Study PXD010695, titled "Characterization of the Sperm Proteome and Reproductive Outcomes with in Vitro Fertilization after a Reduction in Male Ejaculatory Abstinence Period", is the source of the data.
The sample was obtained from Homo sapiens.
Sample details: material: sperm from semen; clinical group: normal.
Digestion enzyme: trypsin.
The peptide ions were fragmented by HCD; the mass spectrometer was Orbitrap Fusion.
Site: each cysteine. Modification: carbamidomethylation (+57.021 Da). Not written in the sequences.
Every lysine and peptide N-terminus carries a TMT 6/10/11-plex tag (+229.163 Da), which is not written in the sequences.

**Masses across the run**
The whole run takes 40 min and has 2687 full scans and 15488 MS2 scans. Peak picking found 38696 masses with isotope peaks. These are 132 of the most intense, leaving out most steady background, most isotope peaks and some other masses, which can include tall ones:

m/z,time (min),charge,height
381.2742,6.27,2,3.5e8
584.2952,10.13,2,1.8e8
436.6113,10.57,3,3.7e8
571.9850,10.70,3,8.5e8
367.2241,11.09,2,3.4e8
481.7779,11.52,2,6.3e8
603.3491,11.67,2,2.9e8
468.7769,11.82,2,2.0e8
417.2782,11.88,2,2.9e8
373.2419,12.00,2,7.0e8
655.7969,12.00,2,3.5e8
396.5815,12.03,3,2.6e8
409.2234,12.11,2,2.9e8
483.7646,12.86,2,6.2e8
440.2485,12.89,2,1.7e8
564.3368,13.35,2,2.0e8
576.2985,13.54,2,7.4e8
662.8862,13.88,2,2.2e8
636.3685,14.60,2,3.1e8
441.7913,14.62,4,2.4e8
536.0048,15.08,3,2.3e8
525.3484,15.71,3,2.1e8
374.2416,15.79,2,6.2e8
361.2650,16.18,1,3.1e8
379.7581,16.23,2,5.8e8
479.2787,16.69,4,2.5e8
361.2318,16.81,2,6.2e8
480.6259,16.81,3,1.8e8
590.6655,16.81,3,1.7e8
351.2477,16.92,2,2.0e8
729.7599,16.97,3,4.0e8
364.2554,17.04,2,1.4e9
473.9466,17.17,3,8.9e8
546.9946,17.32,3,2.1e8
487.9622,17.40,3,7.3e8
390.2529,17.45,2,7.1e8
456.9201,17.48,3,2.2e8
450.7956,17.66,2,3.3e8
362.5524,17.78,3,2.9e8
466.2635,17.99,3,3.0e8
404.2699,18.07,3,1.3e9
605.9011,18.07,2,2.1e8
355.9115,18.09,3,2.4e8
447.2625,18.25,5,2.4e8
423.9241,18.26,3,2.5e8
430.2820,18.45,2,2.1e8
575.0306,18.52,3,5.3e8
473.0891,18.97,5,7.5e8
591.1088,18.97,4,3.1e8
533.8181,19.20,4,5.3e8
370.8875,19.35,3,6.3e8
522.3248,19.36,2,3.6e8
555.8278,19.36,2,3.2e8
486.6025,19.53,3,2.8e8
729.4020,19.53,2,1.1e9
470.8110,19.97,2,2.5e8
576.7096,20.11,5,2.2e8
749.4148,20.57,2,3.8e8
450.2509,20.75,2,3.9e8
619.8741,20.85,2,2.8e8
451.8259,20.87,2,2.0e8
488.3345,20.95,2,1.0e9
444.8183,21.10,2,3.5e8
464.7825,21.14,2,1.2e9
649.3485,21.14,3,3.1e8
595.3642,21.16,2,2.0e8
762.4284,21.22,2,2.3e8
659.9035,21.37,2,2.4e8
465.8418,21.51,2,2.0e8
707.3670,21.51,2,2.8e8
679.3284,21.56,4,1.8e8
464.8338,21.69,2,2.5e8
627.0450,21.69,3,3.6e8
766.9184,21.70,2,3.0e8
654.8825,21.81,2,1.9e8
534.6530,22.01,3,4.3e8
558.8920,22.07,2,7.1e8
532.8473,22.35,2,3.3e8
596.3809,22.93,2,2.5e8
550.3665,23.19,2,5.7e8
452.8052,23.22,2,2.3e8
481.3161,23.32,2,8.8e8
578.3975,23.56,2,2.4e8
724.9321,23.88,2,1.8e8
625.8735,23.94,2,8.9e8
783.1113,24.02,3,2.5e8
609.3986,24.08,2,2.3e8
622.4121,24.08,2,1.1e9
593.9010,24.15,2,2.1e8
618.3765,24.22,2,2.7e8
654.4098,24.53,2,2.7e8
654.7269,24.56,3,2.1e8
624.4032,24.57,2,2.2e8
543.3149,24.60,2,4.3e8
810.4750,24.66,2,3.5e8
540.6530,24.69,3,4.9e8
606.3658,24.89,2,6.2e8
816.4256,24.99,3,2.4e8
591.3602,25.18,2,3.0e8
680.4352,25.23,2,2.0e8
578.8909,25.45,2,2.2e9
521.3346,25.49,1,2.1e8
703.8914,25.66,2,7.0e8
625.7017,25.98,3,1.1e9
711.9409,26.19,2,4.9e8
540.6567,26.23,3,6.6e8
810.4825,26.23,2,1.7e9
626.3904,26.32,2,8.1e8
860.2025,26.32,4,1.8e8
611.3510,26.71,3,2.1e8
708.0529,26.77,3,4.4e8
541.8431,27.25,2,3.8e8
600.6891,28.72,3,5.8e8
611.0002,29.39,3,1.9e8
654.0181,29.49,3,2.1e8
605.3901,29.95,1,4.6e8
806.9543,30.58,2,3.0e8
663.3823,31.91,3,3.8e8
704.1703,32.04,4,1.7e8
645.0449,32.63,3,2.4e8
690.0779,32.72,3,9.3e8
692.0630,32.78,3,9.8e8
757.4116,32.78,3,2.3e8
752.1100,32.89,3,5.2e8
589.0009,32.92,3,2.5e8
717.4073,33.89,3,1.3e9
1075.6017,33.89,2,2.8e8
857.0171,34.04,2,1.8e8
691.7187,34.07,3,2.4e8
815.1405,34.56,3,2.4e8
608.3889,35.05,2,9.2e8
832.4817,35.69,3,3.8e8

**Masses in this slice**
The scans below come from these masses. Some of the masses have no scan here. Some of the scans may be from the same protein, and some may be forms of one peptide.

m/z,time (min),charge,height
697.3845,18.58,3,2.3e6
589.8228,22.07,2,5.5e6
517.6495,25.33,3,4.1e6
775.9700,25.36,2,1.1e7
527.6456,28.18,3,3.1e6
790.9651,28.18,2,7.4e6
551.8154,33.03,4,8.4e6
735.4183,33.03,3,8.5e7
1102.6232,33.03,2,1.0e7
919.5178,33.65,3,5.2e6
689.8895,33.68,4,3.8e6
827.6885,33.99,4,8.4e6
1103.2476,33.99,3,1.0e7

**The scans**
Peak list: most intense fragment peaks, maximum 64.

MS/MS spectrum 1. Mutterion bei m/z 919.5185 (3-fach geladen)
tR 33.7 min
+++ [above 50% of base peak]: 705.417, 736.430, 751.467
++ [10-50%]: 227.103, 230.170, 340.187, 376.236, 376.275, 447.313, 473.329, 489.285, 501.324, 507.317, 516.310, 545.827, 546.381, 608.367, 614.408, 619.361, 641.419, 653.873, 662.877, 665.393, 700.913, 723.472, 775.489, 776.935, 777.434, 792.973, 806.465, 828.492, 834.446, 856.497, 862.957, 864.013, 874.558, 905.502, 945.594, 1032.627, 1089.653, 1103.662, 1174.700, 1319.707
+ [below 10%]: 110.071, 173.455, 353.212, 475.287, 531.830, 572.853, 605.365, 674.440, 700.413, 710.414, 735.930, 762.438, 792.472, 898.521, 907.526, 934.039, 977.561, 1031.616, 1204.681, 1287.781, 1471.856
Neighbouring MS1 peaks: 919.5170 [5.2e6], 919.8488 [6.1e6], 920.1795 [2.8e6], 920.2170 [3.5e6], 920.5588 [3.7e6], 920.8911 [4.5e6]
Peak labels: 376.275 y1+ | 507.317 y2+ | 608.367 y3+ | 705.417 y4+ | 353.212 y4++ | 806.465 y5+ | 1032.627 y7+ | 1089.653 y8+ | 1204.681 y9+ | 1319.707 y10+ | 501.324 b3+ | 614.408 b4+ | 751.467 b5+ | 376.236 b5++ | 977.561 b7+ | 489.285 b7++ | 545.827 b8++ | 619.361 b9++ | 662.877 b10++ | 776.935 b12++ | 834.446 b13++ | 862.957 b14++ | 653.873 b10-H2O++ | 710.414 b11-H2O++ | 473.329 a3+ | 723.472 a5+ | 227.103 internal PE | 340.187 internal PEL | 110.071 imm. H | 230.170 tag ion | 777.434 b12++ iso1
Rank 1: GITLHPELFSIDN[Deamidated]GLLTPTMK (prob. 0.99)
Source protein: Long-chain-fatty-acid--CoA ligase 1 (ACSL1, P33121)

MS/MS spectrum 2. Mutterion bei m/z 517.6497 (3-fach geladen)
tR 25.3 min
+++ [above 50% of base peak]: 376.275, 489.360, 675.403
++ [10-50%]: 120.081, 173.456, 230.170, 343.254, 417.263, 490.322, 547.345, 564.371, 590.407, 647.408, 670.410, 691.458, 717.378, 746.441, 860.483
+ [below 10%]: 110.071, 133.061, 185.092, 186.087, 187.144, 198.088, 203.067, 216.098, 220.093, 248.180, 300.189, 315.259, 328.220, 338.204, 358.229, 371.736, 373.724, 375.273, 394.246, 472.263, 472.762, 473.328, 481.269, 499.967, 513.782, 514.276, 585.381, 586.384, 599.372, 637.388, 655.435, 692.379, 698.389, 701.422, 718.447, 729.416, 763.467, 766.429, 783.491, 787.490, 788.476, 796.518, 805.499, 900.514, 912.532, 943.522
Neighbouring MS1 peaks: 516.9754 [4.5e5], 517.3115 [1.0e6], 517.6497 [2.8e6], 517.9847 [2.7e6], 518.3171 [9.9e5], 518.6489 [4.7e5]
Peak labels: 376.275 y1+ | 489.360 y2+ | 590.407 y3+ | 691.458 y4+ | 805.499 y5+ | 343.254 b1+ | 490.322 b2+ | 547.345 b3+ | 675.403 b4+ | 746.441 b5+ | 860.483 b6+ | 787.490 y5-H2O+ | 788.476 y5-NH3+ | 394.246 y5-H2O++ | 729.416 b5-NH3+ | 943.522 b7-H2O+ | 315.259 a1+ | 647.408 a4+ | 718.447 a5+ | 186.087 internal GQ | 198.088 internal NT-H2O | 216.098 internal NT | 120.081 imm. F | 230.170 tag ion
Rank 1: IFGQANTTLK (prob. 0.99)
Source protein: Long-chain-fatty-acid--CoA ligase 1 (ACSL1, P33121)

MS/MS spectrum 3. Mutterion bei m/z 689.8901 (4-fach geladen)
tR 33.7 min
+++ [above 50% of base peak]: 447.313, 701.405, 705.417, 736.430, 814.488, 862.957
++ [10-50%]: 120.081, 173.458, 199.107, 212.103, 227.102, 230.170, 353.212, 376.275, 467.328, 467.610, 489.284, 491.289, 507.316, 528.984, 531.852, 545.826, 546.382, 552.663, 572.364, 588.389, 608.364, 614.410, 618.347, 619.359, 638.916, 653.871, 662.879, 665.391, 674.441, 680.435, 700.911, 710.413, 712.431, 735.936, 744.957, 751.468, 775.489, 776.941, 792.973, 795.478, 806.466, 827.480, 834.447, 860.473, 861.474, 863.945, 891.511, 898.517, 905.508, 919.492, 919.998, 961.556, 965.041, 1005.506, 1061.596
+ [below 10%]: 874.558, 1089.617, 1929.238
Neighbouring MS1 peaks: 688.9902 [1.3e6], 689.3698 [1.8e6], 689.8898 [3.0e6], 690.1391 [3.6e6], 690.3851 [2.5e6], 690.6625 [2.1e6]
The same neutral mass as scan 1, at another charge and at about the same time. Shared peaks include that scan's b13++, b14++, y1+, y2+, y3+, y4+, y4++ and y5+.
Peak labels: 376.275 y1+ | 507.316 y2+ | 608.364 y3+ | 705.417 y4+ | 353.212 y4++ | 806.466 y5+ | 614.410 b4+ | 751.468 b5+ | 489.284 b7++ | 545.826 b8++ | 619.359 b9++ | 662.879 b10++ | 776.941 b12++ | 834.447 b13++ | 862.957 b14++ | 919.492 b15++ | 653.871 b10-H2O++ | 710.413 b11-H2O++ | 120.081 imm. F | 230.170 tag ion | 919.998 b15++ iso1
Rank 1: GITLHPELFSIDN[Deamidated]GLLTPTMK (prob. 0.95)
Source protein: Long-chain-fatty-acid--CoA ligase 1 (ACSL1, P33121)

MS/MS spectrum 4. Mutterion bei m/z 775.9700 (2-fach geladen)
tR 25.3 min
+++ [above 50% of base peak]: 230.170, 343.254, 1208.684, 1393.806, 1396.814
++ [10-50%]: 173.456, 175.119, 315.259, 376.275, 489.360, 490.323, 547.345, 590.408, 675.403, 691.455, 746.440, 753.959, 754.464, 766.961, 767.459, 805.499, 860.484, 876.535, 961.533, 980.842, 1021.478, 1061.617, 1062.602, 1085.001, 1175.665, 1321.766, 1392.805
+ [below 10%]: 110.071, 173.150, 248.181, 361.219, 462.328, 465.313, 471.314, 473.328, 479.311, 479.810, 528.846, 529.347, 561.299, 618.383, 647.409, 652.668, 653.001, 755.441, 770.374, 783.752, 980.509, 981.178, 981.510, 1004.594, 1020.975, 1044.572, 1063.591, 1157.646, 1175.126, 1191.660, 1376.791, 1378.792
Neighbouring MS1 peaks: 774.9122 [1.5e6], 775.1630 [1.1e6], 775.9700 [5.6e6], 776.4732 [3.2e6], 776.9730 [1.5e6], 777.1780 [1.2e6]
Same neutral mass as scan 2, at another charge and at about the same time. Shared peaks include scan 2's b4+, b5+, b6+, y1+, y2+, y3+, y4+ and y5+.
Peak labels: 376.275 y1+ | 489.360 y2+ | 590.408 y3+ | 691.455 y4+ | 805.499 y5+ | 876.535 y6+ | 1004.594 y7+ | 1061.617 y8+ | 1208.684 y9+ | 343.254 b1+ | 490.323 b2+ | 547.345 b3+ | 675.403 b4+ | 746.440 b5+ | 860.484 b6+ | 961.533 b7+ | 1175.665 b9+ | 1191.660 y9-NH3+ | 1044.572 b8-H2O+ | 1157.646 b9-H2O+ | 315.259 a1+ | 462.328 a2+ | 647.409 a4+ | 766.961 parent-H2O++ | 767.459 parent-NH3++ | 230.170 tag ion
Rank 1: IFGQANTTLK (prob. 0.99)
Source protein: Long-chain-fatty-acid--CoA ligase 1 (ACSL1, P33121)

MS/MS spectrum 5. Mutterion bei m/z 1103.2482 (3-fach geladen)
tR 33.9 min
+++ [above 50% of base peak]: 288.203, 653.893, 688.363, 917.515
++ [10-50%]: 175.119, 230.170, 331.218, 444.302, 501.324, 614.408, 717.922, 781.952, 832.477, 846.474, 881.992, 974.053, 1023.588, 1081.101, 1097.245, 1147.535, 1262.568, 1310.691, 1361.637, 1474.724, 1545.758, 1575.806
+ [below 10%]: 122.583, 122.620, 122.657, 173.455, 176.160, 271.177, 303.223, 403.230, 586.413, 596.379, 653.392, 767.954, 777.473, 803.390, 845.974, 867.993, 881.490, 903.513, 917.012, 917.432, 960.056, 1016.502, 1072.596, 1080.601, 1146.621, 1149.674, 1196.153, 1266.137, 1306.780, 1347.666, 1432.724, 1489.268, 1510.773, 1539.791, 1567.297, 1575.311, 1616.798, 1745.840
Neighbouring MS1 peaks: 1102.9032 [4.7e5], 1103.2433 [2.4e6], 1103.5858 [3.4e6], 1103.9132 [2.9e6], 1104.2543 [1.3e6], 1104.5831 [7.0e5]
Peak labels: 175.119 y1+ | 288.203 y2+ | 403.230 y3+ | 688.363 y6+ | 803.390 y7+ | 917.432 y8+ | 1016.502 y9+ | 1147.535 y10+ | 1262.568 y11+ | 1361.637 y12+ | 1474.724 y13+ | 1545.758 y14+ | 1616.798 y15+ | 1745.840 y16+ | 1266.137 y21++ | 1347.666 y22++ | 1432.724 y24++ | 1489.268 y25++ | 331.218 b1+ | 444.302 b2+ | 501.324 b3+ | 614.408 b4+ | 777.473 b5+ | 596.379 b7++ | 1306.780 b8+ | 653.893 b8++ | 717.922 b9++ | 781.952 b10++ | 846.474 b11++ | 881.992 b12++ | 917.515 b13++ | 974.053 b14++ | 1023.588 b15++ | 1081.101 b16++ | 1146.621 b17++ | 1196.153 b18++ | 1310.691 b20++ | 1510.773 b24++ | 271.177 y2-NH3+ | 1072.596 b16-NH3++ | 303.223 a1+ | 586.413 a4+ | 1097.245 parent-H2O+++ | 230.170 tag ion
Rank 1: TLGLYGKDQQEAALVDMVNDGVEDLR (prob. 0.99)
Source protein: Glutathione S-transferase P (GSTP1, P09211)

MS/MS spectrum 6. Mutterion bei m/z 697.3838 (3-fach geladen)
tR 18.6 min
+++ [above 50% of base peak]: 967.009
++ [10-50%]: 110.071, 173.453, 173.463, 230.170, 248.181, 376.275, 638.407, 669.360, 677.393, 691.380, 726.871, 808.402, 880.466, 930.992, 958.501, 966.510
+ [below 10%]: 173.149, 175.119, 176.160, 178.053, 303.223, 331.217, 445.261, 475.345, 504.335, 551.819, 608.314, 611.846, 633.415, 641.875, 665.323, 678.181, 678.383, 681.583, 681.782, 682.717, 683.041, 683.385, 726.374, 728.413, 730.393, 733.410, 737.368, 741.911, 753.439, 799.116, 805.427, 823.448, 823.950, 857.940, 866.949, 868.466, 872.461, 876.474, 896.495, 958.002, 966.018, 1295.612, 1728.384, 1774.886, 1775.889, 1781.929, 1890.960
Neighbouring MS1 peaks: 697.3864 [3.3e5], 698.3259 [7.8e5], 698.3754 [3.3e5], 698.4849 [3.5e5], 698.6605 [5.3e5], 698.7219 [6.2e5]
Peak labels: 376.275 y1+ | 475.345 y2+ | 638.407 y3+ | 753.439 y4+ | 868.466 y5+ | 641.875 y7++ | 677.393 y8++ | 741.911 y9++ | 823.448 y10++ | 880.466 y11++ | 331.217 b1+ | 445.261 b2+ | 737.368 b4+ | 808.402 b5+ | 611.846 b7++ | 669.360 b8++ | 726.871 b9++ | 857.940 b11++ | 733.410 y9-NH3++ | 303.223 a1+ | 691.380 parent-H2O+++ | 230.170 tag ion | 823.950 y10++ iso1
Rank 1: TNYEAGKDDYVK (prob. 0.99)
Source protein: Glutathione S-transferase P (GSTP1, P09211)

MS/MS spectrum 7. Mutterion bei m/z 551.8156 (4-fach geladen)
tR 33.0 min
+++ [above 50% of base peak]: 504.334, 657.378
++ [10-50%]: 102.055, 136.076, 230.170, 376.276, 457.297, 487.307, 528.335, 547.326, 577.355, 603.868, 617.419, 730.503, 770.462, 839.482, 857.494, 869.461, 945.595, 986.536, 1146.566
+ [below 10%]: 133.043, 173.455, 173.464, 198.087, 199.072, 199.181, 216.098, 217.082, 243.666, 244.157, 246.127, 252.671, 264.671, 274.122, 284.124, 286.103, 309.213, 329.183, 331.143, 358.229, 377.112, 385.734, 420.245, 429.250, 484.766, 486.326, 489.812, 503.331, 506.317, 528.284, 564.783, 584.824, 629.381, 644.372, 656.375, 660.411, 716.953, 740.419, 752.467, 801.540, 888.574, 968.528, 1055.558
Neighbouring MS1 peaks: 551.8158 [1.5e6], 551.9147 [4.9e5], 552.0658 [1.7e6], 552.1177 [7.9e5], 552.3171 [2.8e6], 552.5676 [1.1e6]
Peak labels: 376.276 y1+ | 504.334 y2+ | 252.671 y2++ | 617.419 y3+ | 309.213 y3++ | 730.503 y4+ | 801.540 y5+ | 888.574 y6+ | 945.595 y7+ | 358.229 b1+ | 457.297 b2+ | 528.335 b3+ | 657.378 b4+ | 770.462 b5+ | 857.494 b6+ | 986.536 b7+ | 1146.566 b8+ | 486.326 y2-H2O+ | 487.307 y2-NH3+ | 244.157 y2-NH3++ | 839.482 b6-H2O+ | 968.528 b7-H2O+ | 629.381 a4+ | 198.087 internal GSA-H2O | 199.072 internal SE-H2O | 216.098 internal GSA | 217.082 internal SE | 246.127 internal CI-CO | 274.122 internal CI | 329.183 internal IGSA | 331.143 internal CIG | 377.112 internal SEC | 102.055 imm. E | 133.043 imm. C(cam) | 230.170 tag ion
Rank 1: QVAELSECIGSALIQK (prob. 0.99)
Source protein: Long-chain-fatty-acid--CoA ligase 1 (ACSL1, P33121)

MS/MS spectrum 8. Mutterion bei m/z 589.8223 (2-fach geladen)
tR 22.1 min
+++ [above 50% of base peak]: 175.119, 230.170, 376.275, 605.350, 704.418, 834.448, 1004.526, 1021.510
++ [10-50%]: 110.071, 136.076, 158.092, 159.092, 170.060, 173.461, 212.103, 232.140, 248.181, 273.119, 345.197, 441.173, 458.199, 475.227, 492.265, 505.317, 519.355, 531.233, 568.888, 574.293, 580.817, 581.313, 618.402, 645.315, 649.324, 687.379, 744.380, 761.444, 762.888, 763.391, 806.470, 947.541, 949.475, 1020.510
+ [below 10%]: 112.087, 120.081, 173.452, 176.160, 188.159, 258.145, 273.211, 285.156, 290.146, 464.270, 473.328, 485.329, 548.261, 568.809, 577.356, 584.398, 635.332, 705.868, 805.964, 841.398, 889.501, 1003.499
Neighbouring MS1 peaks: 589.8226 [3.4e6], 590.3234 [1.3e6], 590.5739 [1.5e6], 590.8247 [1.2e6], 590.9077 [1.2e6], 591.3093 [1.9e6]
Peak labels: 175.119 y1+ | 290.146 y2+ | 475.227 y4+ | 574.293 y5+ | 687.379 y6+ | 834.448 y7+ | 345.197 b1+ | 492.265 b2+ | 605.350 b3+ | 704.418 b4+ | 761.444 b5+ | 889.501 b6+ | 1004.526 b7+ | 158.092 y1-NH3+ | 273.119 y2-NH3+ | 458.199 y4-NH3+ | 464.270 a2+ | 577.356 a3+ | 580.817 parent-H2O++ | 581.313 parent-NH3++ | 285.156 internal VGQ | 112.087 imm. R-NH3 | 120.081 imm. F | 230.170 tag ion
Rank 1: DFLVGQDR (prob. 0.99)
Source protein: LRP chaperone MESD (MESD, Q14696)

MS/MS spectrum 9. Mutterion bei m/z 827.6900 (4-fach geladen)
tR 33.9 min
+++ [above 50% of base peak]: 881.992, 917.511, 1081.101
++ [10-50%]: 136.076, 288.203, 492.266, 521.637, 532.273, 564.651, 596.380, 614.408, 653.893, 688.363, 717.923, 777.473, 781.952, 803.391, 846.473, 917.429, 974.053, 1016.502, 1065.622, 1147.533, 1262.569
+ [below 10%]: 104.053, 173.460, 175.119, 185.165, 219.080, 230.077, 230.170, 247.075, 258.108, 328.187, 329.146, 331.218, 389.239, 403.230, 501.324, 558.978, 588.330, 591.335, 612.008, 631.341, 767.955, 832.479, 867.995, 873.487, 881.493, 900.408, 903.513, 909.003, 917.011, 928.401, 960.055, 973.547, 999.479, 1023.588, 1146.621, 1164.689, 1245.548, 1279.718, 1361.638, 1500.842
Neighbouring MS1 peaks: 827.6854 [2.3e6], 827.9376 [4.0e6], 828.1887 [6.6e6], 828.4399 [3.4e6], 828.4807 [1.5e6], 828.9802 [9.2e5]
The same neutral mass as scan 5, at another charge and at about the same time. Recurring here: that scan's y3+, y6+, y7+, y8+, y9+, y10+, y11+ and y12+.
Peak labels: 175.119 y1+ | 288.203 y2+ | 403.230 y3+ | 532.273 y4+ | 631.341 y5+ | 688.363 y6+ | 803.391 y7+ | 917.429 y8+ | 1016.502 y9+ | 1147.533 y10+ | 1262.569 y11+ | 1361.638 y12+ | 331.218 b1+ | 501.324 b3+ | 614.408 b4+ | 777.473 b5+ | 596.380 b7++ | 653.893 b8++ | 717.923 b9++ | 781.952 b10++ | 846.473 b11++ | 881.992 b12++ | 917.511 b13++ | 974.053 b14++ | 1023.588 b15++ | 1081.101 b16++ | 1146.621 b17++ | 900.408 y8-NH3+ | 999.479 y9-NH3+ | 1245.548 y11-NH3+ | 873.487 b12-NH3++ | 909.003 b13-NH3++ | 219.080 internal DM-CO | 230.077 internal ND | 247.075 internal DM | 258.108 internal QE | 328.187 internal LVD | 329.146 internal QEA | 104.053 imm. M | 136.076 imm. Y | 230.170 tag ion
Rank 1: TLGLYGKDQQEAALVDMVNDGVEDLR (prob. 0.99)
Source protein: Glutathione S-transferase P (GSTP1, P09211)
Probably co-isolated: FDVPPANLVLWR/2 at m/z 828.48, with 492.266 b2+ | 591.335 b3+ | 1065.622 y9+ | 1164.689 y10+ | 1279.718 y11+

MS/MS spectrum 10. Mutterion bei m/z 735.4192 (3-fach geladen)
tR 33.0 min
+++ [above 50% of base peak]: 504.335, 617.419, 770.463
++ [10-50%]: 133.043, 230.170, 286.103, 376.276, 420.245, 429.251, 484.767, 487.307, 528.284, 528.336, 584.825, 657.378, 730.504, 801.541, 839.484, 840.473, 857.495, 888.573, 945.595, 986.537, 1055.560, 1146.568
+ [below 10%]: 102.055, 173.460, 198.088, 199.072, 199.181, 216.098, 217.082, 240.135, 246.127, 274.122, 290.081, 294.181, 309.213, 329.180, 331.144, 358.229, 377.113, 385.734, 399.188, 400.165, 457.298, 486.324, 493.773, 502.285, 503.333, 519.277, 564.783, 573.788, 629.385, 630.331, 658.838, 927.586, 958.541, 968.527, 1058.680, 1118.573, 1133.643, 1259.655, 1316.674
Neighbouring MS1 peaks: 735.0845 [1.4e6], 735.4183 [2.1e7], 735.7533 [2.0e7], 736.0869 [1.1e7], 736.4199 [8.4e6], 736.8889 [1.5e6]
The same neutral mass as scan 7, at another charge and at about the same time. Shared peaks include scan 7's y1+, y2+, y3+, y3++, y4+, y5+, y6+ and y7+.
Peak labels: 376.276 y1+ | 504.335 y2+ | 617.419 y3+ | 309.213 y3++ | 730.504 y4+ | 801.541 y5+ | 888.573 y6+ | 945.595 y7+ | 1058.680 y8+ | 358.229 b1+ | 457.298 b2+ | 528.336 b3+ | 657.378 b4+ | 770.463 b5+ | 857.495 b6+ | 986.537 b7+ | 1146.568 b8+ | 1259.655 b9+ | 1316.674 b10+ | 486.324 y2-H2O+ | 487.307 y2-NH3+ | 927.586 y7-H2O+ | 839.484 b6-H2O+ | 840.473 b6-NH3+ | 968.527 b7-H2O+ | 629.385 a4+ | 958.541 a7+ | 1118.573 a8+ | 198.088 internal GSA-H2O | 199.072 internal SE-H2O | 216.098 internal GSA | 217.082 internal SE | 246.127 internal CI-CO | 274.122 internal CI | 290.081 internal EC | 329.180 internal IGSA | 331.144 internal CIG | 377.113 internal SEC | 102.055 imm. E | 133.043 imm. C(cam) | 230.170 tag ion
Rank 1: QVAELSECIGSALIQK (prob. 0.99)
Source protein: Long-chain-fatty-acid--CoA ligase 1 (ACSL1, P33121)

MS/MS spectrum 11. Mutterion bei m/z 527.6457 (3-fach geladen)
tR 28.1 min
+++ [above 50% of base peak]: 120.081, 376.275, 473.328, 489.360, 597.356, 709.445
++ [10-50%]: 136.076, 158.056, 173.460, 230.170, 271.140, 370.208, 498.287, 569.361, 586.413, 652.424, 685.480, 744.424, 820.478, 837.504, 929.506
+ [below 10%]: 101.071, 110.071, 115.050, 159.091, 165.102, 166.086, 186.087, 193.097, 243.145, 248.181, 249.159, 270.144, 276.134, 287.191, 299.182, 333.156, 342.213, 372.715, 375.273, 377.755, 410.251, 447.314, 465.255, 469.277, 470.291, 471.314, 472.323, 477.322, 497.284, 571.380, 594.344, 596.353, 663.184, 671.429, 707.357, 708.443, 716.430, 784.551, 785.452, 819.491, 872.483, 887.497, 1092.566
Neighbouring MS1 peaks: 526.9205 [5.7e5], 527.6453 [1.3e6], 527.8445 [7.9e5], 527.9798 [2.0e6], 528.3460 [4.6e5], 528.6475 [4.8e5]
Peak labels: 376.275 y1+ | 489.360 y2+ | 652.424 y3+ | 709.445 y4+ | 837.504 y5+ | 287.191 b1+ | 498.287 b3+ | 597.356 b4+ | 744.424 b5+ | 872.483 b6+ | 929.506 b7+ | 1092.566 b8+ | 820.478 y5-NH3+ | 470.291 a3+ | 569.361 a4+ | 716.430 a5+ | 186.087 internal QG | 276.134 internal FQ | 333.156 internal FQG | 101.071 imm. Q | 120.081 imm. F | 136.076 imm. Y | 230.170 tag ion
Rank 1: GPNVFQGYLK (prob. 0.99)
Source protein: Long-chain-fatty-acid--CoA ligase 1 (ACSL1, P33121)

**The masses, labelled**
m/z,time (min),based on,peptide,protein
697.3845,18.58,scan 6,TNYEAGKDDYVK,GSTP1
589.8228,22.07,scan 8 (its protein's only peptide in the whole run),DFLVGQDR,MESD (rests on one peptide)
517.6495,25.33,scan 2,IFGQANTTLK,ACSL1
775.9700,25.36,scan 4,IFGQANTTLK,ACSL1
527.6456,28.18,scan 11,GPNVFQGYLK,ACSL1
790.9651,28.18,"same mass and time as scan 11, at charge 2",GPNVFQGYLK,ACSL1
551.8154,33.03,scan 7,QVAELSECIGSALIQK,ACSL1
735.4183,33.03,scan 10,QVAELSECIGSALIQK,ACSL1
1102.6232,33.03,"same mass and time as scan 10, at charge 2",QVAELSECIGSALIQK,ACSL1
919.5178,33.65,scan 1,GITLHPELFSIDN[Deamidated]GLLTPTMK,ACSL1
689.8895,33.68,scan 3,GITLHPELFSIDN[Deamidated]GLLTPTMK,ACSL1
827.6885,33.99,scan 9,TLGLYGKDQQEAALVDMVNDGVEDLR,GSTP1
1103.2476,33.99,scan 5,TLGLYGKDQQEAALVDMVNDGVEDLR,GSTP1

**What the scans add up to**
- Scans 1, 2, 3, 4, 7, 10 and 11: 4 peptides of Long-chain-fatty-acid--CoA ligase 1 (ACSL1, P33121). These scans cover residues 125-140, 377-386, 512-521 and 655-675 of its 698 residues.
- Scans 5, 6 and 9: 2 peptides of Glutathione S-transferase P (GSTP1, P09211). These scans cover residues 76-101 and 110-121 of its 210 residues.